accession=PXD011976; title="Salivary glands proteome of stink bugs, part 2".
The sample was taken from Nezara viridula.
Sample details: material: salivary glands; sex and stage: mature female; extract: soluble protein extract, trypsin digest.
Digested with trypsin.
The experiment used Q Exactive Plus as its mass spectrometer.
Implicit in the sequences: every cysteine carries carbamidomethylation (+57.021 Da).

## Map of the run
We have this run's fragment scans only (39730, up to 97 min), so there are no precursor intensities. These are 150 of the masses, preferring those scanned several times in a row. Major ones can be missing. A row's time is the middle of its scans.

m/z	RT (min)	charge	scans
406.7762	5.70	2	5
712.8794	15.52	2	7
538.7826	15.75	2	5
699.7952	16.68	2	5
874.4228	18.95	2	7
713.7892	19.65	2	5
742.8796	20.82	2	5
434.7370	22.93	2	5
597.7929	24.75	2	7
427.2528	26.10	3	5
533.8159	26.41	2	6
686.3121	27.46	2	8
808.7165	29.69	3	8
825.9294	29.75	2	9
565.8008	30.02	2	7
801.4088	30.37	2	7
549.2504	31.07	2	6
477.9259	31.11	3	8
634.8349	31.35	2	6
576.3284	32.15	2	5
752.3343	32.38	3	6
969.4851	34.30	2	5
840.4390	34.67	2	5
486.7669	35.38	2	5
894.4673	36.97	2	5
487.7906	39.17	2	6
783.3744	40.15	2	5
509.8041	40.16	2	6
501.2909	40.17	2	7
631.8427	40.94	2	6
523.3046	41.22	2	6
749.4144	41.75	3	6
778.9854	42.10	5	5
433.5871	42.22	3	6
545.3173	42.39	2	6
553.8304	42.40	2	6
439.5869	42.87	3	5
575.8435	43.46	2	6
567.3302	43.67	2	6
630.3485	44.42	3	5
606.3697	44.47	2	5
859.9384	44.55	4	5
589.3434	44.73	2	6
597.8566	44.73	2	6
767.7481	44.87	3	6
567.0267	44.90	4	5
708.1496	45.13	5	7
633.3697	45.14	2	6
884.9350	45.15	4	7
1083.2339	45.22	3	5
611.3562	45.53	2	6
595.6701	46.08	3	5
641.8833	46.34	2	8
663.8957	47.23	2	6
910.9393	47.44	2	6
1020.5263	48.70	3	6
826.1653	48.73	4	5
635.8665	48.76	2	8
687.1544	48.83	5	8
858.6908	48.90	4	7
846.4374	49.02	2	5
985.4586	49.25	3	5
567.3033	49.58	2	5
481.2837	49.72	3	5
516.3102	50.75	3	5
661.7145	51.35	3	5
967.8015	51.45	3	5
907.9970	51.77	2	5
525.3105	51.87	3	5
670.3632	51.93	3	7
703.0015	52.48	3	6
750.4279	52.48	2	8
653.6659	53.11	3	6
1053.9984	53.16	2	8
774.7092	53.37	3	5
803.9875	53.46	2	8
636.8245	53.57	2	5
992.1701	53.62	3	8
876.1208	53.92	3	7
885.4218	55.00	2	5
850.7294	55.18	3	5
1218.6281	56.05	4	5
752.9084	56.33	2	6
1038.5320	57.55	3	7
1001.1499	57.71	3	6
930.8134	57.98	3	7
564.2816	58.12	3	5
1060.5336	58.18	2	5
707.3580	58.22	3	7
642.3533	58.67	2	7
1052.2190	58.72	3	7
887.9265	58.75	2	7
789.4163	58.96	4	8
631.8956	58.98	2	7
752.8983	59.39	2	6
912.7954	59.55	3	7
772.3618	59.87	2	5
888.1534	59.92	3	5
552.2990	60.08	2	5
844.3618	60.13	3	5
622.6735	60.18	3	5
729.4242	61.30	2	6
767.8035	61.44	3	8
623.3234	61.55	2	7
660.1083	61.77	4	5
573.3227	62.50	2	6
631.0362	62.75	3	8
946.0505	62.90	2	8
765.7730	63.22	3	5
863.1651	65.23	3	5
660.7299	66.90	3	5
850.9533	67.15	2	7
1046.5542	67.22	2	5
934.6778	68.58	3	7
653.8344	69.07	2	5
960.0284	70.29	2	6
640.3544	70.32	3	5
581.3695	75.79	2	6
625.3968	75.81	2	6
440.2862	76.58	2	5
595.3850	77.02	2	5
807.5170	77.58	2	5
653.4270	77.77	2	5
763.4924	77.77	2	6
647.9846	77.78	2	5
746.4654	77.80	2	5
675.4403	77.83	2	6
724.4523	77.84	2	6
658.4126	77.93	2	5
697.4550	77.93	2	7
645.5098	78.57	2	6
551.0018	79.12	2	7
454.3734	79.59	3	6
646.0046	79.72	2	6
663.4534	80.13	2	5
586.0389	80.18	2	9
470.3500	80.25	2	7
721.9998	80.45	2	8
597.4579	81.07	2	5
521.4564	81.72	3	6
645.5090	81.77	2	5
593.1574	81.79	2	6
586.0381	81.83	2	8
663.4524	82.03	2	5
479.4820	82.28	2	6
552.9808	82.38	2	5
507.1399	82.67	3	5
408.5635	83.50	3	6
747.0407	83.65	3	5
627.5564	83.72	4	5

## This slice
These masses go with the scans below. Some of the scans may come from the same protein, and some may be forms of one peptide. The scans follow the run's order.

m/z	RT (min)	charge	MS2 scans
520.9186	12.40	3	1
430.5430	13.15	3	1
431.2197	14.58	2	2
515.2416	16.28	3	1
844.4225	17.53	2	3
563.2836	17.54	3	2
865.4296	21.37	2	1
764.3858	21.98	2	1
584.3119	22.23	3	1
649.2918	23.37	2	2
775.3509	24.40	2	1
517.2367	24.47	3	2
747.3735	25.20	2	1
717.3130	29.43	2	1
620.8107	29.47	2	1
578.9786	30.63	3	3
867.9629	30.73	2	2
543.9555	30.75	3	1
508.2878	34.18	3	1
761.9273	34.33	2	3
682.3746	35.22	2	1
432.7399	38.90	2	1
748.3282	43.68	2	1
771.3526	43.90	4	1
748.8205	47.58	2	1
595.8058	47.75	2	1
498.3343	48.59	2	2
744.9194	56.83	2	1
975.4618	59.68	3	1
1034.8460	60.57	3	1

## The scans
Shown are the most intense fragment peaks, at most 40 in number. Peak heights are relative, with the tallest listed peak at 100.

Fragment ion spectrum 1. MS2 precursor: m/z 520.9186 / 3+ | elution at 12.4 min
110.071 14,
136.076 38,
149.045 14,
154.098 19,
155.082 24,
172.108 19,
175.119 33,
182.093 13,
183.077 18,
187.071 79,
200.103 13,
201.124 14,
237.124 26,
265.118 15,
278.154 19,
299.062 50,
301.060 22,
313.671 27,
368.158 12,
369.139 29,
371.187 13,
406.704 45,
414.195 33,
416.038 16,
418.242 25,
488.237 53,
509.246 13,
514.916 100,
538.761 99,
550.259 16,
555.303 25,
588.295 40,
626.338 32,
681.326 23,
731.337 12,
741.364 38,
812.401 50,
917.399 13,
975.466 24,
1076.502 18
Assigned peaks: Imm-H at 110.071 | Imm-Y at 136.076 | a2 at 172.108 | y1 at 175.119 | b2-H2O at 182.093 | b2-NH3 at 183.077 | internal-GE at 187.071 | b2 at 200.103 | internal-VT at 201.124 | internal-TY-CO at 237.124 | internal-TY at 265.118 | y4 2+ at 278.154 | y5 2+ at 313.671 | b4-H2O at 368.158 | b4-NH3 at 369.139 | y6 2+ at 371.187 | y7 2+ at 406.704 | y3 at 418.242 | y8 2+ at 488.237 | parent-H2O 3+ at 514.916 | y9 2+ at 538.761 | y4 at 555.303 | y10 2+ at 588.295 | y5 at 626.338 | y12 2+ at 681.326 | b7-H2O at 731.337 | y6 at 741.364 | y7 at 812.401 | b9-H2O at 917.399 | y8 at 975.466
Call: QAGEVTYADAHKDR
Chance of being right: 99%
Close rivals: n/a
Source protein: RRM domain-containing protein (NEZAVI_LOCUS10072, A0A9P0HFM0)

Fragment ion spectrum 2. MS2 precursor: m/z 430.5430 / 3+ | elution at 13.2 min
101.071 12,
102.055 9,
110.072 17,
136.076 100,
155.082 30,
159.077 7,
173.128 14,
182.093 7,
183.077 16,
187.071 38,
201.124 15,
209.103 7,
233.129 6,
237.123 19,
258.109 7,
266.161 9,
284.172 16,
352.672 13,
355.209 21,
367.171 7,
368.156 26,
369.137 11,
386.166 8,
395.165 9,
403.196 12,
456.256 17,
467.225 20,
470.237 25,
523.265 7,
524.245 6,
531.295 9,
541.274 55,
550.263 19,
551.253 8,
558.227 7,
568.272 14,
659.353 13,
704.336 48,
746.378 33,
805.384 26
Against scan 1, this peptide measures about 271.13 Da lighter. Shifted by that mass: that scan's y4 to 284.172 (y2 here), y5 to 355.209 (y3 here), y6 to 470.237 (y4 here), y7 to 541.274 (y5 here), y8 to 704.336 (y6 here).
Assigned peaks: a1 at 101.071 | Imm-E at 102.055 | Imm-H at 110.072 | Imm-Y at 136.076 | internal-GE-CO at 159.077 | internal-VT-CO at 173.128 | b2-H2O at 182.093 | b2-NH3 at 183.077 | internal-GE at 187.071 | internal-VT at 201.124 | internal-AH at 209.103 | internal-AGE at 258.109 | y2-H2O at 266.161 | y2 at 284.172 | y6 2+ at 352.672 | y3 at 355.209 | b4-H2O at 368.156 | b4-NH3 at 369.137 | b4 at 386.166 | internal-ADAH at 395.165 | y7 2+ at 403.196 | b5-H2O at 467.225 | y4 at 470.237 | y5-H2O at 523.265 | y5-NH3 at 524.245 | y5 at 541.274 | b6-H2O at 568.272 | y6 at 704.336 | y7 at 805.384
Call: QAGEVTYADAHK
Chance of being right: 99%
Close rivals: n/a
Source protein: RRM domain-containing protein (NEZAVI_LOCUS10072, A0A9P0HFM0)

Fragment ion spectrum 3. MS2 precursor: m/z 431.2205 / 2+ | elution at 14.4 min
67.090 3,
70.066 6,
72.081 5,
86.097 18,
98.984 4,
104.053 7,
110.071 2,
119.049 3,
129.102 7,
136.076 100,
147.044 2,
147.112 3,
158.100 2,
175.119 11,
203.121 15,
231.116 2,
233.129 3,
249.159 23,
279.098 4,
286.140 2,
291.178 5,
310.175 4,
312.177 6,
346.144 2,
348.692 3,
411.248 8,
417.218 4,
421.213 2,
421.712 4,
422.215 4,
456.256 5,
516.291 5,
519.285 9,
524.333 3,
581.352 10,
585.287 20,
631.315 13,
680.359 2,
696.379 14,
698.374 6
Assigned peaks: Imm-L/I at 86.097 | y1-H2O at 129.102 | Imm-Y at 136.076 | y1 at 147.112 | a2 at 249.159 | y2 at 310.175 | parent-H2O 2+ at 422.215 | y5 at 585.287 | y6-H2O at 680.359 | y6 at 698.374
Call: YISSTYK
Chance of being right: 95%
Close rivals: n/a
Source protein: H15 domain-containing protein (NEZAVI_LOCUS2973, A0A9P0E8K8)

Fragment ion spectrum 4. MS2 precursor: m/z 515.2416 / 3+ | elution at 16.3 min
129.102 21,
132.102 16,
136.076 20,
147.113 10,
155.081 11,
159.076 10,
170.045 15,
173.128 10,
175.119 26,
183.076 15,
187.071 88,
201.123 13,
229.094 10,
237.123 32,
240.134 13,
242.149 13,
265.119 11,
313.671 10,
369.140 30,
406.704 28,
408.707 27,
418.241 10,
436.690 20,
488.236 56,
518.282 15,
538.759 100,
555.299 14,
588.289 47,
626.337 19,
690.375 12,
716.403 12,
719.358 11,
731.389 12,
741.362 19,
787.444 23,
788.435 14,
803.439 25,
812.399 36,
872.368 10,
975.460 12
Against scan 1, this peptide measures about 17.03 Da lighter. The peaks in common include that scan's y5 2+, y6, y7, y7 2+, y8, y8 2+, y9 2+ and y10 2+. Shifted by that mass: scan 1's b2 to 183.076.
Assigned peaks: Imm-Y at 136.076 | a2 at 155.081 | internal-GE-CO at 159.076 | internal-VT-CO at 173.128 | y1 at 175.119 | b2 at 183.076 | internal-GE at 187.071 | internal-VT at 201.123 | internal-TY-CO at 237.123 | internal-TY at 265.119 | y5 2+ at 313.671 | b4 at 369.140 | y7 2+ at 406.704 | y3 at 418.241 | y8 2+ at 488.236 | y9 2+ at 538.759 | y4 at 555.299 | y10 2+ at 588.289 | y5 at 626.337 | y6 at 741.362 | y7 at 812.399 | y8 at 975.460
Call: [-17.0265]-QAGEVTYADAHKDR
Chance of being right: 99%
Close rivals: n/a
Source protein: RRM domain-containing protein (NEZAVI_LOCUS10072, A0A9P0HFM0)

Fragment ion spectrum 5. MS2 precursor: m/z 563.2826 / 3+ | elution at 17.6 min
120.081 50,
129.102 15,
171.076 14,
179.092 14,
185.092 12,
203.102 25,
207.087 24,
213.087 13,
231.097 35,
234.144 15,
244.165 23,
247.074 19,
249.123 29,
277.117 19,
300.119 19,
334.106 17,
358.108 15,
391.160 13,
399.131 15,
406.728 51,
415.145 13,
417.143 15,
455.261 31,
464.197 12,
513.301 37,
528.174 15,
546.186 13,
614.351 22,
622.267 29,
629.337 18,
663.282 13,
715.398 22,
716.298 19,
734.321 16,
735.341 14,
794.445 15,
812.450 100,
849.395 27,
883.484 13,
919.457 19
Assigned peaks: y1-H2O at 129.102 | a2 at 203.102 | b2-H2O at 213.087 | b2 at 231.097 | y2 at 244.165 | y8 2+ at 406.728 | y5 at 513.301 | y6 at 614.351 | b6 at 663.282 | y7 at 715.398 | b7 at 734.321 | y8-H2O at 794.445 | y8 at 812.450 | y9 at 883.484
Call: TETTTEAAAPTTPATPK
Chance of being right: 99%
Close rivals: n/a
Source protein: H15 domain-containing protein (NEZAVI_LOCUS2973, A0A9P0E8K8)

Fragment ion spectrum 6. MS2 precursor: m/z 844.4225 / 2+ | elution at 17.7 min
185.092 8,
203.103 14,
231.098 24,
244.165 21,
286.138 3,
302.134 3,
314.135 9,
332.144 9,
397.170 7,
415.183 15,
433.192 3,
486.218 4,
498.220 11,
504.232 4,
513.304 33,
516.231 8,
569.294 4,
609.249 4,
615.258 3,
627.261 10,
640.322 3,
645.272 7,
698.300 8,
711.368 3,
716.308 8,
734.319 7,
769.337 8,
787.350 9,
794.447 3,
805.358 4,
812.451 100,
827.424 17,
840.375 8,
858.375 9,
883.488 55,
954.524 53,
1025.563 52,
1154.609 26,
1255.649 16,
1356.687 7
Same neutral mass as scan 5, in a different charge state and at about the same time. Shared peaks include that scan's b2, b7, y2, y5, y8 and y9.
Assigned peaks: a2 at 203.103 | b2 at 231.098 | y2 at 244.165 | internal-TEA at 302.134 | b3-H2O at 314.135 | b3 at 332.144 | b4-H2O at 415.183 | b4 at 433.192 | y5 at 513.304 | b5-H2O at 516.231 | y12-NH3 2+ at 569.294 | b6-H2O at 645.272 | b7-H2O at 716.308 | b7 at 734.319 | b8-H2O at 787.350 | y8-H2O at 794.447 | b8 at 805.358 | y8 at 812.451 | b9-H2O at 858.375 | y9 at 883.488 | y10 at 954.524 | y11 at 1025.563 | y12 at 1154.609 | y13 at 1255.649 | y14 at 1356.687
Call: TETTTEAAAPTTPATPK
Chance of being right: 99%
Close rivals: n/a
Source protein: H15 domain-containing protein (NEZAVI_LOCUS2973, A0A9P0E8K8)

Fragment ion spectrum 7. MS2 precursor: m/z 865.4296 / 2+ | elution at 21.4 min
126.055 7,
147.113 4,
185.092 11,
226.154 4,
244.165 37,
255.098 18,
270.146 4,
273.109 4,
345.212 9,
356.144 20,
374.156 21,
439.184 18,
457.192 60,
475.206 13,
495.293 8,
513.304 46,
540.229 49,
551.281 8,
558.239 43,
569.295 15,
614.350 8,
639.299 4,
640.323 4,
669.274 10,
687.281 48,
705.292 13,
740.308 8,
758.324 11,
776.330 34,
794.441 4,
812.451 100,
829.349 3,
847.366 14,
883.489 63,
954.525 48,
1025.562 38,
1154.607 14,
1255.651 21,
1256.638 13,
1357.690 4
Compared with scan 6, this peptide measures about 42.01 Da heavier. The peaks in common include scan 6's y2, y5, y8, y9, y10, y11, y12 and y13. Moved by the same mass: that scan's b2 to 273.109, b3 to 374.156, b4 to 475.206, b7 to 776.330, b8 to 847.366.
Assigned peaks: y1 at 147.113 | y2-H2O at 226.154 | y2 at 244.165 | b2-H2O at 255.098 | internal-APT at 270.146 | b2 at 273.109 | y3 at 345.212 | b3-H2O at 356.144 | b3 at 374.156 | b4-H2O at 457.192 | b4 at 475.206 | y5-H2O at 495.293 | y5 at 513.304 | b5-H2O at 558.239 | y12-NH3 2+ at 569.295 | y6 at 614.350 | b6-H2O at 687.281 | b6 at 705.292 | b7-H2O at 758.324 | b7 at 776.330 | y8-H2O at 794.441 | y8 at 812.451 | b8-H2O at 829.349 | b8 at 847.366 | y9 at 883.489 | y10 at 954.525 | y11 at 1025.562 | y12 at 1154.607 | y13 at 1255.651
Call: [+42.0106]-TETTTEAAAPTTPATPK
Chance of being right: 99%
Close rivals: n/a
Source protein: H15 domain-containing protein (NEZAVI_LOCUS2973, A0A9P0E8K8)

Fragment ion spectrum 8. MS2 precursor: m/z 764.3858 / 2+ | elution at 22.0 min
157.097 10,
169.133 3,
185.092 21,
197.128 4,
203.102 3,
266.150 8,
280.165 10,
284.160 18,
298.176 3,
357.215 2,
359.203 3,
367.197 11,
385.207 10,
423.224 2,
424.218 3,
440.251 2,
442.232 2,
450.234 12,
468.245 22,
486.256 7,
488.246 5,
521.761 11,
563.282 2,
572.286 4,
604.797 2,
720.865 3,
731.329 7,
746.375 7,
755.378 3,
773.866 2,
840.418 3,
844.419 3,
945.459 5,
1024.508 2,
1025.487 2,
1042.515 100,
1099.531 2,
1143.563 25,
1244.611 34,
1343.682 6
Assigned peaks: a2 at 157.097 | internal-PV-CO at 169.133 | b2 at 185.092 | internal-PV at 197.128 | y2 at 203.102 | b3-H2O at 266.150 | internal-PVT-H2O at 280.165 | b3 at 284.160 | internal-PVT at 298.176 | a4 at 357.215 | y3 at 359.203 | b4-H2O at 367.197 | b4 at 385.207 | b5-H2O at 468.245 | b5 at 486.256 | y4 at 488.246 | y9 2+ at 521.761 | y10-H2O 2+ at 563.282 | y10 2+ at 572.286 | y13 2+ at 720.865 | y6 at 731.329 | parent-H2O 2+ at 755.378 | y7 at 844.419 | y8 at 945.459 | y9-H2O at 1024.508 | y9-NH3 at 1025.487 | y9 at 1042.515 | y10 at 1143.563 | y11 at 1244.611 | y12 at 1343.682
Call: SPVTTPTINEERPS
Chance of being right: 99%
Close rivals: n/a
Source protein: Tumor protein D54 (NEZAVI_LOCUS13499, A0A9P0HND5)

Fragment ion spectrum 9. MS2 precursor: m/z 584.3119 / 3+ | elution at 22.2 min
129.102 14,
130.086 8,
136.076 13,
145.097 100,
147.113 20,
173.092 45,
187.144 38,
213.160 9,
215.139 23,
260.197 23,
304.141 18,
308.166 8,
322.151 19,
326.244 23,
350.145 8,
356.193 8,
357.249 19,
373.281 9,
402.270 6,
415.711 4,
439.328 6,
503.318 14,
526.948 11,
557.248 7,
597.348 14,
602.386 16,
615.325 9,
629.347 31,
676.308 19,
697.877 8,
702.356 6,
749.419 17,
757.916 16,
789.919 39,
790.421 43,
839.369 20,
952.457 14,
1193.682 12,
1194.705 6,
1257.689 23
Assigned peaks: y1-H2O at 129.102 | y1-NH3 at 130.086 | a2 at 145.097 | y1 at 147.113 | b2 at 173.092 | y2 at 260.197 | internal-PSH-H2O at 304.141 | internal-PSH at 322.151 | y4 at 402.270 | y5 at 503.318 | y15 3+ at 526.948 | y12-CH4SO 2+ at 597.348 | y6 at 602.386 | internal-PSHPPV at 615.325 | y12 2+ at 629.347 | y13 2+ at 697.877 | y7 at 749.419 | y15-CH4SO 2+ at 757.916 | y15 2+ at 789.919 | y15 2+ M+1 at 790.421 | y12-CH4SO at 1193.682 | y12 at 1257.689
Call: TAPSHPPVSQM[+15.9949]VTAAIK
Chance of being right: 99%
Close rivals: n/a
Source protein: H15 domain-containing protein (NEZAVI_LOCUS2973, A0A9P0E8K8)

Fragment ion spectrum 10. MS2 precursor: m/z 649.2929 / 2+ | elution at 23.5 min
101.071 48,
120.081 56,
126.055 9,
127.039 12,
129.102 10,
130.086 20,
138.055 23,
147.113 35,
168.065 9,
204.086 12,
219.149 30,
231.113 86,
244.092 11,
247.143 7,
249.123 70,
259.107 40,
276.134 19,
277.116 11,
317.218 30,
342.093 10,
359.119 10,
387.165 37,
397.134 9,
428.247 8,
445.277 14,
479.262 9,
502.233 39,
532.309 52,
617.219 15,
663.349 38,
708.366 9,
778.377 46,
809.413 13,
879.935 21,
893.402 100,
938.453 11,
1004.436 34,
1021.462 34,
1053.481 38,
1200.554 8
Assigned peaks: Imm-Q at 101.071 | Imm-F at 120.081 | y1-H2O at 129.102 | y1-NH3 at 130.086 | y1 at 147.113 | internal-QD at 244.092 | a2 at 249.123 | b2-H2O at 259.107 | internal-FQ at 276.134 | b2 at 277.116 | y3 at 317.218 | internal-QDD at 359.119 | b3-H2O at 387.165 | y4-NH3 at 428.247 | y4 at 445.277 | y9-H2O 2+ at 502.233 | y5 at 532.309 | b5-H2O at 617.219 | y6 at 663.349 | y7 at 778.377 | y8 at 893.402 | y9-NH3 at 1004.436 | y9 at 1021.462
Call: EFQDDMSQGIK
Chance of being right: 99%
Close rivals: n/a
Source protein: Tumor protein D54 (NEZAVI_LOCUS13499, A0A9P0HND5)

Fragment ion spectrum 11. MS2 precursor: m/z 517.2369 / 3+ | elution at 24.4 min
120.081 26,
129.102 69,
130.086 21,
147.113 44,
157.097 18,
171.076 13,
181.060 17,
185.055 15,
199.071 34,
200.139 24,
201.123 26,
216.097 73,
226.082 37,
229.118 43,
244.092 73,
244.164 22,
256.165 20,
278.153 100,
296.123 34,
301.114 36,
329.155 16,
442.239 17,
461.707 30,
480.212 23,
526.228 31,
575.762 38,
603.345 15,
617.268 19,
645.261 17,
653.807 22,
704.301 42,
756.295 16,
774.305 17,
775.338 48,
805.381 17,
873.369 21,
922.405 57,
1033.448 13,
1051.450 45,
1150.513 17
Assigned peaks: Imm-F at 120.081 | y1-H2O at 129.102 | y1-NH3 at 130.086 | y1 at 147.113 | internal-GV at 157.097 | internal-VE-CO at 201.123 | a2 at 216.097 | b2-H2O at 226.082 | internal-VE at 229.118 | b2 at 244.092 | internal-GVV at 256.165 | y2 at 278.153 | b3 at 301.114 | y8 2+ at 461.707 | y4 at 480.212 | y9 2+ at 526.228 | y10 2+ at 575.762 | y5 at 617.268 | y12 2+ at 653.807 | y6 at 704.301 | y7 at 775.338 | y8 at 922.405 | y9 at 1051.450 | y10 at 1150.513
Call: NEGVVEFASHSDMK
Chance of being right: 99%
Close rivals: n/a
Source protein: RRM domain-containing protein (NEZAVI_LOCUS10072, A0A9P0HFM0)

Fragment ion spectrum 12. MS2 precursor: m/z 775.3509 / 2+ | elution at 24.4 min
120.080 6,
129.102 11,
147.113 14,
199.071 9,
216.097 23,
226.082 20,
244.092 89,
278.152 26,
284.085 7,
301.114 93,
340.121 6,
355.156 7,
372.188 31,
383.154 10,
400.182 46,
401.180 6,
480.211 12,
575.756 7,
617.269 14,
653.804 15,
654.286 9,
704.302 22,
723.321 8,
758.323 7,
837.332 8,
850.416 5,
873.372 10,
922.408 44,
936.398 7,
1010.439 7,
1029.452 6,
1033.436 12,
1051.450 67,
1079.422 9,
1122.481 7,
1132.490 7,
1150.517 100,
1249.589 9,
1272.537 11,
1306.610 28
Same neutral mass as scan 11, at another charge and at about the same time. Shared peaks include scan 11's y4, y5, y6, y8, y9, y10, y10 2+ and y12 2+.
Assigned peaks: Imm-F at 120.080 | y1-H2O at 129.102 | y1 at 147.113 | a2 at 216.097 | b2-H2O at 226.082 | b2 at 244.092 | y2 at 278.152 | b3-NH3 at 284.085 | b3 at 301.114 | a4 at 372.188 | b4-NH3 at 383.154 | b4 at 400.182 | y4 at 480.211 | y10 2+ at 575.756 | y5 at 617.269 | y12 2+ at 653.804 | y6 at 704.302 | y8 at 922.408 | y9-H2O at 1033.436 | y9 at 1051.450 | y10 at 1150.517 | y11 at 1249.589 | b12 at 1272.537 | y12 at 1306.610
Call: NEGVVEFASHSDMK
Chance of being right: 99%
Close rivals: n/a
Source protein: RRM domain-containing protein (NEZAVI_LOCUS10072, A0A9P0HFM0)

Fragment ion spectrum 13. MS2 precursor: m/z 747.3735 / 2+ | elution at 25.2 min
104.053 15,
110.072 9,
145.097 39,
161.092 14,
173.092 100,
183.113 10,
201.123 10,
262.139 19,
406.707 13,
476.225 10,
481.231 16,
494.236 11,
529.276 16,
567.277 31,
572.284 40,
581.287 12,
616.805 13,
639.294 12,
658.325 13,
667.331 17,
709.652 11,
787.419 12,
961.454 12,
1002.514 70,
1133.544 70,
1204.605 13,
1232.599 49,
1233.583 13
Assigned peaks: Imm-M at 104.053 | Imm-H at 110.072 | a2 at 145.097 | y2 at 161.092 | b2 at 173.092 | internal-VT-H2O at 183.113 | internal-VT at 201.123 | y3 at 262.139 | b5-H2O at 476.225 | b5 at 494.236 | b11 2+ at 567.277 | b12 2+ at 616.805 | b13-H2O 2+ at 658.325 | b13 2+ at 667.331 | b8 at 787.419 | b10 at 1002.514 | b11 at 1133.544 | b12 at 1232.599
Call: TAPSHPPVSQMVTAA
Chance of being right: 99%
Close rivals: n/a
Source protein: H15 domain-containing protein (NEZAVI_LOCUS2973, A0A9P0E8K8)

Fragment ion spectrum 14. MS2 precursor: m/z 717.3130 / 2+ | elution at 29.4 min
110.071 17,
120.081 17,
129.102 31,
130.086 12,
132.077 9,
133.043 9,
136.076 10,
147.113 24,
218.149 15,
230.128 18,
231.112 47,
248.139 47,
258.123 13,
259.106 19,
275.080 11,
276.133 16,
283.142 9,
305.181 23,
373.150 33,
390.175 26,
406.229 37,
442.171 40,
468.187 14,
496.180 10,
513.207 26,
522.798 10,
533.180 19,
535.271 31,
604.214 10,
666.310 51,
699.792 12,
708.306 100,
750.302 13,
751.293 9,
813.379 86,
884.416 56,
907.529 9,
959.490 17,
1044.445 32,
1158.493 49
Assigned peaks: Imm-F at 120.081 | y1-H2O at 129.102 | y1-NH3 at 130.086 | Imm-C(cam) at 133.043 | y1 at 147.113 | y2 at 218.149 | a2 at 248.139 | b2-H2O at 258.123 | b2-NH3 at 259.106 | internal-NC at 275.080 | b2 at 276.133 | y3 at 305.181 | b3-NH3 at 373.150 | b3 at 390.175 | y4 at 406.229 | b4-NH3 at 533.180 | y5 at 535.271 | b5-NH3 at 604.214 | y6 at 666.310 | parent-H2O 2+ at 708.306 | b6-H2O at 750.302 | y7 at 813.379 | y8 at 884.416 | y9 at 1044.445 | y10 at 1158.493
Call: QFNCAFMETSAK
Chance of being right: 99%
Close rivals: n/a
Source protein: small monomeric GTPase (NEZAVI_LOCUS3704, A0A9P0ED87)

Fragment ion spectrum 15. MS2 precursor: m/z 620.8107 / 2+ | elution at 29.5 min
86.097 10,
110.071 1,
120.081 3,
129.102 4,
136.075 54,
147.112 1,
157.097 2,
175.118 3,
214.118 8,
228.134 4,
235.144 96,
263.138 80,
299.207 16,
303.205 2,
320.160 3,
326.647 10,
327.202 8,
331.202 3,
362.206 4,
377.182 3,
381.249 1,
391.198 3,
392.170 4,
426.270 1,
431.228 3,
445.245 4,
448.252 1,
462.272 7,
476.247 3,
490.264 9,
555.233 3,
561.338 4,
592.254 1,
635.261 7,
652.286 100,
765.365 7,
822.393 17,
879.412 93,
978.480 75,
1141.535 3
Assigned peaks: Imm-L/I at 86.097 | internal-VG-CO at 129.102 | Imm-Y at 136.075 | internal-VG at 157.097 | y1 at 175.118 | internal-VGG at 214.118 | internal-GGL at 228.134 | a2 at 235.144 | b2 at 263.138 | internal-YVG at 320.160 | y5 2+ at 326.647 | internal-VGGL at 327.202 | b3 at 362.206 | internal-YVGG at 377.182 | y3 at 392.170 | internal-GLPY at 431.228 | a5 at 448.252 | b5 at 476.247 | y4 at 555.233 | y5-NH3 at 635.261 | y5 at 652.286 | y6 at 765.365 | y7 at 822.393 | y8 at 879.412 | y9 at 978.480 | y10 at 1141.535
Call: VYVGGLPYGCR
Chance of being right: 99%
Close rivals: n/a
Source protein: RRM domain-containing protein (NEZAVI_LOCUS10072, A0A9P0HFM0)

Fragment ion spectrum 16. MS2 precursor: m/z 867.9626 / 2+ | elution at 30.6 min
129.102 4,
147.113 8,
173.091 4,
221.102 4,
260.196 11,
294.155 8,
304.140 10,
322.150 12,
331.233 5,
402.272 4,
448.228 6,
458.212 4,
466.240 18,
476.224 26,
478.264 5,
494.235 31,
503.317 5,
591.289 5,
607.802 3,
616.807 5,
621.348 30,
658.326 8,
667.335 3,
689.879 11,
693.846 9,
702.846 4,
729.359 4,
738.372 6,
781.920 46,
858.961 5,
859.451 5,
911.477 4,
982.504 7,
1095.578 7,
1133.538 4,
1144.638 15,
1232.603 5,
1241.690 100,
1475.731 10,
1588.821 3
Relative to scan 9, this peptide measures about 16.00 Da lighter. Recurring here: that scan's b2, y1, y2, y4 and y5. Moved by the same mass, divided by the ion's charge: scan 9's y12 to 1241.690, y12 2+ to 621.348, y13 2+ to 689.879, y15 2+ to 781.920.
Assigned peaks: y1-H2O at 129.102 | y1 at 147.113 | b2 at 173.091 | y2 at 260.196 | internal-PSH-H2O at 304.140 | internal-PSH at 322.150 | y3 at 331.233 | y4 at 402.272 | a5 at 466.240 | b5-H2O at 476.224 | b5 at 494.235 | y5 at 503.317 | b6 at 591.289 | b12-H2O 2+ at 607.802 | b12 2+ at 616.807 | y12 2+ at 621.348 | b13-H2O 2+ at 658.326 | b13 2+ at 667.335 | y13 2+ at 689.879 | b14-H2O 2+ at 693.846 | b14 2+ at 702.846 | b15-H2O 2+ at 729.359 | b15 2+ at 738.372 | y15 2+ at 781.920 | parent-H2O 2+ at 858.961 | parent-NH3 2+ at 859.451 | b11 at 1133.538 | y11 at 1144.638 | b12 at 1232.603 | y12 at 1241.690 | b15 at 1475.731 | b16 at 1588.821
Call: TAPSHPPVSQMVTAAIK
Chance of being right: 99%
Close rivals: n/a
Source protein: H15 domain-containing protein (NEZAVI_LOCUS2973, A0A9P0E8K8)

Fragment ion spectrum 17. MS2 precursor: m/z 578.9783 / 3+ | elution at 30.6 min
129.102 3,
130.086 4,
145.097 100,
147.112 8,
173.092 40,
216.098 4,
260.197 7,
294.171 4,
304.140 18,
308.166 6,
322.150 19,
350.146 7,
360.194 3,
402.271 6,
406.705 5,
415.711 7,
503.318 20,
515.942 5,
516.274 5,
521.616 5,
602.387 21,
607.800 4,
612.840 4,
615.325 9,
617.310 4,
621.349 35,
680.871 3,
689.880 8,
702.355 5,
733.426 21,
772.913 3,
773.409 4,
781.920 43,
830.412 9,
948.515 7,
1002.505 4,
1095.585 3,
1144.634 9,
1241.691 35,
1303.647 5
The same neutral mass as scan 16, in a different charge state and at about the same time. Shared peaks include that scan's y2, y4, y5, y11, y12, y12 2+, y13 2+ and y15 2+.
Assigned peaks: y1-H2O at 129.102 | y1-NH3 at 130.086 | a2 at 145.097 | y1 at 147.112 | b2 at 173.092 | internal-SQ at 216.098 | y2 at 260.197 | internal-PSH-H2O at 304.140 | internal-PSH at 322.150 | y4 at 402.271 | y5 at 503.318 | y15 3+ at 521.616 | y6 at 602.387 | b12-H2O 2+ at 607.800 | y12-NH3 2+ at 612.840 | internal-PSHPPV at 615.325 | y12 2+ at 621.349 | y13-H2O 2+ at 680.871 | y13 2+ at 689.880 | y7 at 733.426 | y15-H2O 2+ at 772.913 | y15-NH3 2+ at 773.409 | y15 2+ at 781.920 | y9 at 948.515 | b10 at 1002.505 | y11 at 1144.634 | y12 at 1241.691
Call: TAPSHPPVSQMVTAAIK
Chance of being right: 99%
Close rivals: n/a
Source protein: H15 domain-containing protein (NEZAVI_LOCUS2973, A0A9P0E8K8)

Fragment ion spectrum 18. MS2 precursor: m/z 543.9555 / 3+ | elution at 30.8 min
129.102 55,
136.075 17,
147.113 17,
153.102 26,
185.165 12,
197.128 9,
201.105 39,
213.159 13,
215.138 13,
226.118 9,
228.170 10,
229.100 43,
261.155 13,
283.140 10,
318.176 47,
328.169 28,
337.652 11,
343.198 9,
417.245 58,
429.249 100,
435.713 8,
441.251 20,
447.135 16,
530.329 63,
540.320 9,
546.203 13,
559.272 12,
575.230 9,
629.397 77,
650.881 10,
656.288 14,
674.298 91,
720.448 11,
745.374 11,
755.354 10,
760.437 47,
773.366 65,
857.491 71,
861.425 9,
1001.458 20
Assigned peaks: y1-H2O at 129.102 | y1 at 147.113 | internal-VL-CO at 185.165 | internal-VP at 197.128 | internal-PM-CO at 201.105 | internal-VL at 213.159 | b2 at 228.170 | internal-PM at 229.100 | y2 at 261.155 | y3 at 318.176 | internal-VPM at 328.169 | b6 2+ at 337.652 | b3 at 343.198 | y4 at 417.245 | y8 2+ at 429.249 | b8 2+ at 435.713 | internal-PMVL at 441.251 | internal-DTDD at 447.135 | y5 at 530.329 | internal-PMVLV at 540.320 | b5 at 559.272 | y6 at 629.397 | b6-H2O at 656.288 | b6 at 674.298 | a7 at 745.374 | b7-H2O at 755.354 | y7 at 760.437 | b7 at 773.366 | y8 at 857.491 | b9 at 1001.458
Call: VKDTDDVPMVLVGNK
Chance of being right: 99%
Close rivals: n/a
Source protein: small monomeric GTPase (NEZAVI_LOCUS3704, A0A9P0ED87)

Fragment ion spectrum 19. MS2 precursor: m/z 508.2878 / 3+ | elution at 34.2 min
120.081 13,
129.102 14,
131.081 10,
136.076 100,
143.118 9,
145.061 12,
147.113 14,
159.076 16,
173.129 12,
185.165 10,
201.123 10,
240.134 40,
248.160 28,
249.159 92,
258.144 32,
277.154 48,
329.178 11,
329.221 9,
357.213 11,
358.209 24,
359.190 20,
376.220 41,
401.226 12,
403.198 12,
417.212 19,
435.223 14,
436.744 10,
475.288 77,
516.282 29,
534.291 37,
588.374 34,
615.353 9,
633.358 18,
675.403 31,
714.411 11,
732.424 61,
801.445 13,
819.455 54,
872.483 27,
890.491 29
Assigned peaks: y1-H2O at 129.102 | internal-SA-CO at 131.081 | Imm-Y at 136.076 | internal-SG at 145.061 | y1 at 147.113 | internal-SA at 159.076 | internal-SL-CO at 173.129 | internal-SL at 201.123 | internal-VSA-H2O at 240.134 | y2 at 248.160 | a2 at 249.159 | internal-VSA at 258.144 | b2 at 277.154 | internal-VSAV at 357.213 | b3-H2O at 358.209 | y3-NH3 at 359.190 | b3 at 376.220 | y8-H2O 2+ at 401.226 | y9-H2O 2+ at 436.744 | y4 at 475.288 | b5-H2O at 516.282 | b5 at 534.291 | y5 at 588.374 | b6-H2O at 615.353 | b6 at 633.358 | y6 at 675.403 | y7-H2O at 714.411 | y7 at 732.424 | y8-H2O at 801.445 | y8 at 819.455 | y9-H2O at 872.483 | y9 at 890.491
Call: YLVSAVASGSLVQTK
Chance of being right: 99%
Close rivals: n/a
Source protein: H15 domain-containing protein (NEZAVI_LOCUS2973, A0A9P0E8K8)

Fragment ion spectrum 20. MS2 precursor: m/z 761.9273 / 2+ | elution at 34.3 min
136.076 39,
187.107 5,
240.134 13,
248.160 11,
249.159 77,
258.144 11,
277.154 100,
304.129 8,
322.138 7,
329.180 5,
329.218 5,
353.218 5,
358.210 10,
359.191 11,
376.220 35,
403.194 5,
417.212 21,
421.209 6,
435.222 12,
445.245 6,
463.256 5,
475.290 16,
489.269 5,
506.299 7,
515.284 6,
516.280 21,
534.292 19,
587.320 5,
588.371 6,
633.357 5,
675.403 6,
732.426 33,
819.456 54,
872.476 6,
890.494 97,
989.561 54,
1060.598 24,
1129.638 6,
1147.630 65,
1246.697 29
Same neutral mass as scan 19, in a different charge state and at about the same time. Shared peaks include scan 19's b6, y2, y4, y5, y6, y7, y8 and y9.
Assigned peaks: Imm-Y at 136.076 | internal-VS at 187.107 | internal-VSA-H2O at 240.134 | y2 at 248.160 | a2 at 249.159 | internal-VSA at 258.144 | b2 at 277.154 | internal-VQT at 329.180 | b3-H2O at 358.210 | y3-NH3 at 359.191 | b3 at 376.220 | b4-H2O at 445.245 | b4 at 463.256 | y4 at 475.290 | a5 at 506.299 | b5-H2O at 516.280 | b5 at 534.292 | y5 at 588.371 | b6 at 633.357 | y6 at 675.403 | y7 at 732.426 | y8 at 819.456 | y9-H2O at 872.476 | y9 at 890.494 | y10 at 989.561 | y11 at 1060.598 | b12 at 1147.630 | y13 at 1246.697
Call: YLVSAVASGSLVQTK
Chance of being right: 99%
Close rivals: n/a
Source protein: H15 domain-containing protein (NEZAVI_LOCUS2973, A0A9P0E8K8)

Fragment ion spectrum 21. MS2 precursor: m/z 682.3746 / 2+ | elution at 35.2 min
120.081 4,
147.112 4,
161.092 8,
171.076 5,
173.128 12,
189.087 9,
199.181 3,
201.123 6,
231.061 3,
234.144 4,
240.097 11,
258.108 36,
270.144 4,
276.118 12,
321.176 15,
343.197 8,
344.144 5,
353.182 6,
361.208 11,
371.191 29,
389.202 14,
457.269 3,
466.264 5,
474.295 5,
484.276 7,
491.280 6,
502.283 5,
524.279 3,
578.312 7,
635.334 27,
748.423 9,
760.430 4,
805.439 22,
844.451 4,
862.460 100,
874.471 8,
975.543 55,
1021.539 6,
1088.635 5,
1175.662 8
Assigned peaks: y1 at 147.112 | a2 at 161.092 | b2-H2O at 171.076 | internal-SI-CO at 173.128 | b2 at 189.087 | internal-SI at 201.123 | y2 at 234.144 | b3-H2O at 258.108 | b3 at 276.118 | y3 at 321.176 | a4 at 361.208 | b4-H2O at 371.191 | b4 at 389.202 | b5-H2O at 484.276 | y5 at 491.280 | b5 at 502.283 | y6 at 578.312 | y7 at 635.334 | y8 at 748.423 | y9 at 805.439 | y10-H2O at 844.451 | y10 at 862.460 | y11 at 975.543 | y12 at 1088.635 | y13 at 1175.662
Call: TSSILGGLGSGISSK
Chance of being right: 99%
Close rivals: n/a
Source protein: Tumor protein D54 (NEZAVI_LOCUS13499, A0A9P0HND5)
Likely also present: DDLFNTNASIVR, 2+, precursor 682.84. Ions: b2 at 231.061 | b3 at 344.144 | y7 at 760.430 | y8 at 874.471 | y9 at 1021.539

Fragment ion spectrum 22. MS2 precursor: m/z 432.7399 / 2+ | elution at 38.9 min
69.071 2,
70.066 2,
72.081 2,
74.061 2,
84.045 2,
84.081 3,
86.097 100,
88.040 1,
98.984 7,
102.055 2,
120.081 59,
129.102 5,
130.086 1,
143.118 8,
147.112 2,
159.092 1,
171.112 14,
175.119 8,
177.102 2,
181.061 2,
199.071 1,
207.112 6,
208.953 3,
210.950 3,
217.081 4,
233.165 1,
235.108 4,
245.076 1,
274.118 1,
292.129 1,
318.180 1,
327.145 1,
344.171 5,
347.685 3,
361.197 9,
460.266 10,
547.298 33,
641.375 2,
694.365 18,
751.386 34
Assigned peaks: Imm-V at 72.081 | Imm-L/I at 86.097 | Imm-F at 120.081 | a2 at 143.118 | Imm-W at 159.092 | b2 at 171.112 | y1 at 175.119 | internal-FS-CO at 207.112 | internal-FS at 235.108 | internal-GFS-H2O at 274.118 | internal-GFS at 292.129 | b3 at 318.180 | y2-NH3 at 344.171 | y5 2+ at 347.685 | y2 at 361.197 | y3 at 460.266 | y4 at 547.298 | y5 at 694.365 | y6 at 751.386
Call: LGFSVWR
Chance of being right: 99%
Close rivals: n/a
Source protein: Tumor protein D54 (NEZAVI_LOCUS13499, A0A9P0HND5)

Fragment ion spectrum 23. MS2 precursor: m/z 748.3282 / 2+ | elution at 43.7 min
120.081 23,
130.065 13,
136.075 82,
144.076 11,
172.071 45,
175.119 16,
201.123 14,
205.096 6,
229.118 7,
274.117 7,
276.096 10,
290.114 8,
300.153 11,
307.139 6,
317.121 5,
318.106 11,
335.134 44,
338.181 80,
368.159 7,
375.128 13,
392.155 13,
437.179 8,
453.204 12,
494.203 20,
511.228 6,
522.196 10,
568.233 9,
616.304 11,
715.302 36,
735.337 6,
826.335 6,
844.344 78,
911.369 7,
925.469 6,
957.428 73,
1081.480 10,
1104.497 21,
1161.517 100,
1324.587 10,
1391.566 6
Assigned peaks: Imm-F at 120.081 | Imm-Y at 136.075 | a2 at 144.076 | b2 at 172.071 | y1 at 175.119 | internal-GF at 205.096 | a3 at 307.139 | b3-H2O at 317.121 | b3-NH3 at 318.106 | b3 at 335.134 | y2 at 338.181 | internal-YGF at 368.159 | b4-NH3 at 375.128 | b4 at 392.155 | y3 at 453.204 | b5-NH3 at 522.196 | y4 at 568.233 | y5 at 715.302 | y6-H2O at 826.335 | y6 at 844.344 | y7 at 957.428 | y8 at 1104.497 | y9 at 1161.517 | y10 at 1324.587
Call: NGYGFIEFDDYR
Chance of being right: 99%
Close rivals: n/a
Source protein: RRM domain-containing protein (NEZAVI_LOCUS10072, A0A9P0HFM0)

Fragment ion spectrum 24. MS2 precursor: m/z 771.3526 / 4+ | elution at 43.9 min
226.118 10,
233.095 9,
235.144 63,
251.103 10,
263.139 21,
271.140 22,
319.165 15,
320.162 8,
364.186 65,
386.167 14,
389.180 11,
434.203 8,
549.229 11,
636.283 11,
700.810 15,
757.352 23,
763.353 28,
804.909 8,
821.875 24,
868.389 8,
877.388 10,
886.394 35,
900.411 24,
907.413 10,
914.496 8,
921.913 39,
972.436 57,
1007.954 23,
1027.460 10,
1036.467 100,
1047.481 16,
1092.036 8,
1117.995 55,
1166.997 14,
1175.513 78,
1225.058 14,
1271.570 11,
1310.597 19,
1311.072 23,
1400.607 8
Assigned peaks: internal-YV-CO at 235.144 | internal-YV at 263.139 | internal-VGN at 271.140 | internal-YVG at 320.162 | b3 at 364.186 | internal-GNVD at 386.167 | internal-YVGN at 434.203 | y11 2+ at 636.283 | y12 2+ at 700.810 | y13 2+ at 757.352 | y7 at 763.353 | y14 2+ at 821.875 | y15-H2O 2+ at 877.388 | y15 2+ at 886.394 | y8 at 900.411 | y16 2+ at 921.913 | y17 2+ at 972.436 | y18 2+ at 1007.954 | y19-H2O 2+ at 1027.460 | y19 2+ at 1036.467 | y9 at 1047.481 | y20 2+ at 1117.995 | y21-NH3 2+ at 1166.997 | y21 2+ at 1175.513 | y11 at 1271.570 | y12 at 1400.607
Call: SIYVGNVDYGATAEELESHFHGCGSINR
Chance of being right: 99%
Close rivals: n/a
Source protein: RRM domain-containing protein (NEZAVI_LOCUS14569, A0A9P0HRU7)

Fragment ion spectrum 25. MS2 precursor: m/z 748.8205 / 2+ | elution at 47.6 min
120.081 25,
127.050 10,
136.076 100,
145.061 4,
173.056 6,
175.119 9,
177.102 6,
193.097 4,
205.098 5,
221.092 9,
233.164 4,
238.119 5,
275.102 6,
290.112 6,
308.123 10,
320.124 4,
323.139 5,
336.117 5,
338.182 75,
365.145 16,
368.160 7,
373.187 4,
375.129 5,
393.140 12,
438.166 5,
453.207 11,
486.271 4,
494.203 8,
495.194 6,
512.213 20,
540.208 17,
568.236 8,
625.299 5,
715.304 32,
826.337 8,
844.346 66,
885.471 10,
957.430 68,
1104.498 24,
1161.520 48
Against scan 23, this peptide measures about 0.98 Da heavier. Shared peaks include scan 23's y2, y3, y4, y5, y6, y7, y8 and y9. Moved by the same mass: that scan's b2 to 173.056, b3 to 336.117, b4 to 393.140.
Assigned peaks: Imm-F at 120.081 | Imm-Y at 136.076 | a2 at 145.061 | b2 at 173.056 | y1 at 175.119 | internal-GF-CO at 177.102 | internal-GY-CO at 193.097 | internal-GF at 205.098 | internal-GY at 221.092 | a3 at 308.123 | b3 at 336.117 | y2 at 338.182 | a4 at 365.145 | internal-YGF at 368.160 | b4-H2O at 375.129 | b4 at 393.140 | y3 at 453.207 | a5 at 512.213 | b5 at 540.208 | y4 at 568.236 | y5 at 715.304 | y6-H2O at 826.337 | y6 at 844.346 | y7 at 957.430 | y8 at 1104.498 | y9 at 1161.520
Call: N[+0.9840]GYGFIEFDDYR
Chance of being right: 98%
Close rivals: n/a
Source protein: RRM domain-containing protein (NEZAVI_LOCUS10072, A0A9P0HFM0)

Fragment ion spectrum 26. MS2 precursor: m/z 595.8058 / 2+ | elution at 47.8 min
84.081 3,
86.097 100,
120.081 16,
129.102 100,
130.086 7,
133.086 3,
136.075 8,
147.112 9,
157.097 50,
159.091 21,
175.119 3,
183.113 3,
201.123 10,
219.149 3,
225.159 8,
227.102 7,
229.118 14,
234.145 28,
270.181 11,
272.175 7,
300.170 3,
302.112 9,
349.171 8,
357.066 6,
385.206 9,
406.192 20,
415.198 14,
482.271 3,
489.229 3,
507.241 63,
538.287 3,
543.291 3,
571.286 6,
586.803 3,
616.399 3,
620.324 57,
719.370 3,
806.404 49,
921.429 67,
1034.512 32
Assigned peaks: Imm-K-NH3 at 84.081 | Imm-L/I at 86.097 | a2 at 129.102 | y1-NH3 at 130.086 | y1 at 147.112 | b2 at 157.097 | Imm-W at 159.091 | internal-LD-CO at 201.123 | internal-LD at 229.118 | y2 at 234.145 | b3 at 270.181 | internal-WI-CO at 272.175 | internal-WI at 300.170 | internal-DW at 302.112 | y3 at 349.171 | b4 at 385.206 | y4 at 406.192 | internal-LDW at 415.198 | y5-H2O at 489.229 | y5 at 507.241 | a5 at 543.291 | b5 at 571.286 | parent-H2O 2+ at 586.803 | y6 at 620.324 | y7 at 806.404 | y8 at 921.429 | y9 at 1034.512
Call: GVLDWITGDSK
Chance of being right: 99%
Close rivals: n/a
Source protein: Vesicle transport protein GOT1B (NEZAVI_LOCUS5504, A0A9P0E734)

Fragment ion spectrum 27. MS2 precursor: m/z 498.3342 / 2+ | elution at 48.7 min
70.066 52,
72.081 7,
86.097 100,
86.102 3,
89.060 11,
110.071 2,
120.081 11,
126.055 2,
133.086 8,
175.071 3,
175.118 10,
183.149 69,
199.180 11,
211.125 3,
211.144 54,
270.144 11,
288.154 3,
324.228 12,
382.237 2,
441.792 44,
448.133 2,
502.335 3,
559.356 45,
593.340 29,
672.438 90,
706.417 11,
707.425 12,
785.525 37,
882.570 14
Assigned peaks: Imm-P at 70.066 | Imm-L/I at 86.097 | y1 at 175.118 | a2 at 183.149 | b2 at 211.144 | b3 at 324.228 | y8 2+ at 441.792 | y4 at 502.335 | y5 at 559.356 | y6 at 672.438 | y7 at 785.525 | y8 at 882.570
Call: IPILGTILR
Chance of being right: 99%
Close rivals: n/a
Source protein: Vesicle transport protein GOT1B (NEZAVI_LOCUS5504, A0A9P0E734)

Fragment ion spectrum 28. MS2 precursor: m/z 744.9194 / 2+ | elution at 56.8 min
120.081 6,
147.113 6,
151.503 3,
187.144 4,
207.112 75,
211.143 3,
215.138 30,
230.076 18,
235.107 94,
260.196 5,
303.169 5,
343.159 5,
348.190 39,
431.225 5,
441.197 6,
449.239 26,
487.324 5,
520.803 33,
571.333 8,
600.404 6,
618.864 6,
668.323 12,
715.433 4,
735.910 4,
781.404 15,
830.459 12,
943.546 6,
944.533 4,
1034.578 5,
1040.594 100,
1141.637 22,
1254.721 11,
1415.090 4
Assigned peaks: Imm-F at 120.081 | y1 at 147.113 | internal-LT-CO at 187.144 | a2 at 207.112 | internal-PL at 211.143 | internal-LT at 215.138 | b2 at 235.107 | y2 at 260.196 | internal-DIN at 343.159 | b3 at 348.190 | b4-H2O at 431.225 | internal-PLDD at 441.197 | b4 at 449.239 | y4 at 487.324 | y9 2+ at 520.803 | y10 2+ at 571.333 | y5 at 600.404 | y11-H2O 2+ at 618.864 | internal-PLDDIN at 668.323 | y6 at 715.433 | parent-H2O 2+ at 735.910 | y7 at 830.459 | y8 at 943.546 | y9 at 1040.594 | y10 at 1141.637 | y11 at 1254.721
Call: SFLTPLDDINILK
Chance of being right: 99%
Close rivals: n/a
Source protein: Mitochondrial import inner membrane translocase subunit Tim21 (NEZAVI_LOCUS7112, A0A9P0H807)

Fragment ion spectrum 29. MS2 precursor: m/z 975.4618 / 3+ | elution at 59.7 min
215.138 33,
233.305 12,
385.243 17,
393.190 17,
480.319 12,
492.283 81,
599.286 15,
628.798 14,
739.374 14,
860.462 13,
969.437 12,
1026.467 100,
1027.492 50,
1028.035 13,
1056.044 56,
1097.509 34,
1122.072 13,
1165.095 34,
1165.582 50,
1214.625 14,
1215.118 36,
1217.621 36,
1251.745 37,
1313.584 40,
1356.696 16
Assigned peaks: a2 at 215.138 | y3 at 393.190 | internal-PCVLE at 599.286 | y8 at 969.437 | y9 at 1026.467 | y10 at 1097.509 | y12 at 1313.584
Call: EIEVDNSPCVLEILDTAGTEQFASMR
Chance of being right: 60%
Close rivals: n/a
Source protein: small monomeric GTPase (NEZAVI_LOCUS15547, A0A9P0HRY7), if the peptide is right

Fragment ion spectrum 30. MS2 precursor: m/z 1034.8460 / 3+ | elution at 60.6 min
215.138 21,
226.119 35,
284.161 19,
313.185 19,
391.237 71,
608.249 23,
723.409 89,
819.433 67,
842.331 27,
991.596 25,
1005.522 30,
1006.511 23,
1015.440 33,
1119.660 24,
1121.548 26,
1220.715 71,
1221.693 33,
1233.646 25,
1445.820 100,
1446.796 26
Assigned peaks: internal-TI at 215.138 | internal-PQ at 226.119 | b3-H2O at 284.161 | y3 at 391.237 | y12 2+ at 723.409 | y8 at 991.596 | y9 at 1119.660 | y10 at 1220.715 | y12 at 1445.820
Call: STITSYYSPDNANENPQTQFLNLIMIK
Chance of being right: 60%
Close rivals: n/a
Source protein: Tetraspanin (NEZAVI_LOCUS14278, A0A9P0HRF3), if the peptide is right

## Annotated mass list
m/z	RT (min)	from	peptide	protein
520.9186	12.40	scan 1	QAGEVTYADAHKDR	RRM domain-containing protein (A0A9P0HFM0)
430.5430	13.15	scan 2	QAGEVTYADAHK	RRM domain-containing protein (A0A9P0HFM0)
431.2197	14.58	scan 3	YISSTYK	H15 domain-containing protein (A0A9P0E8K8)
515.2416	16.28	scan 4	[-17.0265]-QAGEVTYADAHKDR	RRM domain-containing protein (A0A9P0HFM0)
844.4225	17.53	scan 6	TETTTEAAAPTTPATPK	H15 domain-containing protein (A0A9P0E8K8)
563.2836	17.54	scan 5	TETTTEAAAPTTPATPK	H15 domain-containing protein (A0A9P0E8K8)
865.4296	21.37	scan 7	[+42.0106]-TETTTEAAAPTTPATPK	H15 domain-containing protein (A0A9P0E8K8)
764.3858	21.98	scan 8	SPVTTPTINEERPS	Tumor protein D54 (A0A9P0HND5)
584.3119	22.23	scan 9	TAPSHPPVSQM[+15.9949]VTAAIK	H15 domain-containing protein (A0A9P0E8K8)
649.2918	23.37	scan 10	EFQDDMSQGIK	Tumor protein D54 (A0A9P0HND5)
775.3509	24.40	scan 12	NEGVVEFASHSDMK	RRM domain-containing protein (A0A9P0HFM0)
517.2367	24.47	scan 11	NEGVVEFASHSDMK	RRM domain-containing protein (A0A9P0HFM0)
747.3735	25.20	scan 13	TAPSHPPVSQMVTAA	H15 domain-containing protein (A0A9P0E8K8)
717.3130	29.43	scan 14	QFNCAFMETSAK	small monomeric GTPase (A0A9P0ED87)
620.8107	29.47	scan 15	VYVGGLPYGCR	RRM domain-containing protein (A0A9P0HFM0)
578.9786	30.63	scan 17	TAPSHPPVSQMVTAAIK	H15 domain-containing protein (A0A9P0E8K8)
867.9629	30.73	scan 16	TAPSHPPVSQMVTAAIK	H15 domain-containing protein (A0A9P0E8K8)
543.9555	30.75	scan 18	VKDTDDVPMVLVGNK	small monomeric GTPase (A0A9P0ED87)
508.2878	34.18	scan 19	YLVSAVASGSLVQTK	H15 domain-containing protein (A0A9P0E8K8)
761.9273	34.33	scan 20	YLVSAVASGSLVQTK	H15 domain-containing protein (A0A9P0E8K8)
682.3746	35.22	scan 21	TSSILGGLGSGISSK	Tumor protein D54 (A0A9P0HND5)
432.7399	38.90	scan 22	LGFSVWR	Tumor protein D54 (A0A9P0HND5)
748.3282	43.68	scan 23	NGYGFIEFDDYR	RRM domain-containing protein (A0A9P0HFM0)
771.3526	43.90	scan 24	SIYVGNVDYGATAEELESHFHGCGSINR	RRM domain-containing protein (A0A9P0HRU7)
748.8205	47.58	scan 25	N[+0.9840]GYGFIEFDDYR	RRM domain-containing protein (A0A9P0HFM0)
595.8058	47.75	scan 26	GVLDWITGDSK	Vesicle transport protein GOT1B (A0A9P0E734)
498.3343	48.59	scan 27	IPILGTILR	Vesicle transport protein GOT1B (A0A9P0E734)
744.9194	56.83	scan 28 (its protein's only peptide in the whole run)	SFLTPLDDINILK	Mitochondrial import inner membrane translocase subunit Tim21 (A0A9P0H807) (rests on one peptide)
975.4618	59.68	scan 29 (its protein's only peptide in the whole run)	EIEVDNSPCVLEILDTAGTEQFASMR (uncertain)	small monomeric GTPase (A0A9P0HRY7), if the peptide is right (rests on one peptide)
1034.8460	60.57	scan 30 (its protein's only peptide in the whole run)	STITSYYSPDNANENPQTQFLNLIMIK (uncertain)	Tetraspanin (A0A9P0HRF3), if the peptide is right (rests on one peptide)

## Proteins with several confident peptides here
- Scans 1, 2, 4, 11, 12, 15, 23 and 25: 5 peptides of RRM domain-containing protein (NEZAVI_LOCUS10072, A0A9P0HFM0). These scans cover residues 6-16, 37-48, 146-159 and 161-174 of its 319 residues.
- Scans 3, 5, 6, 7, 9, 13, 16, 17, 19 and 20: 5 peptides of H15 domain-containing protein (NEZAVI_LOCUS2973, A0A9P0E8K8). These scans cover residues 2-18, 35-51, 67-73 and 86-100 of its 206 residues.
- Scans 8, 10, 21 and 22: 4 peptides of Tumor protein D54 (NEZAVI_LOCUS13499, A0A9P0HND5). These scans cover residues 188-205, 227-241 and 297-310 of its 310 residues.
- Scans 14 and 18: 2 peptides of small monomeric GTPase (NEZAVI_LOCUS3704, A0A9P0ED87). These scans cover residues 103-117 and 137-148 of its 184 residues.
- Scans 26 and 27: 2 peptides of Vesicle transport protein GOT1B (NEZAVI_LOCUS5504, A0A9P0E734). These scans cover residues 112-120 and 126-136 of its 140 residues.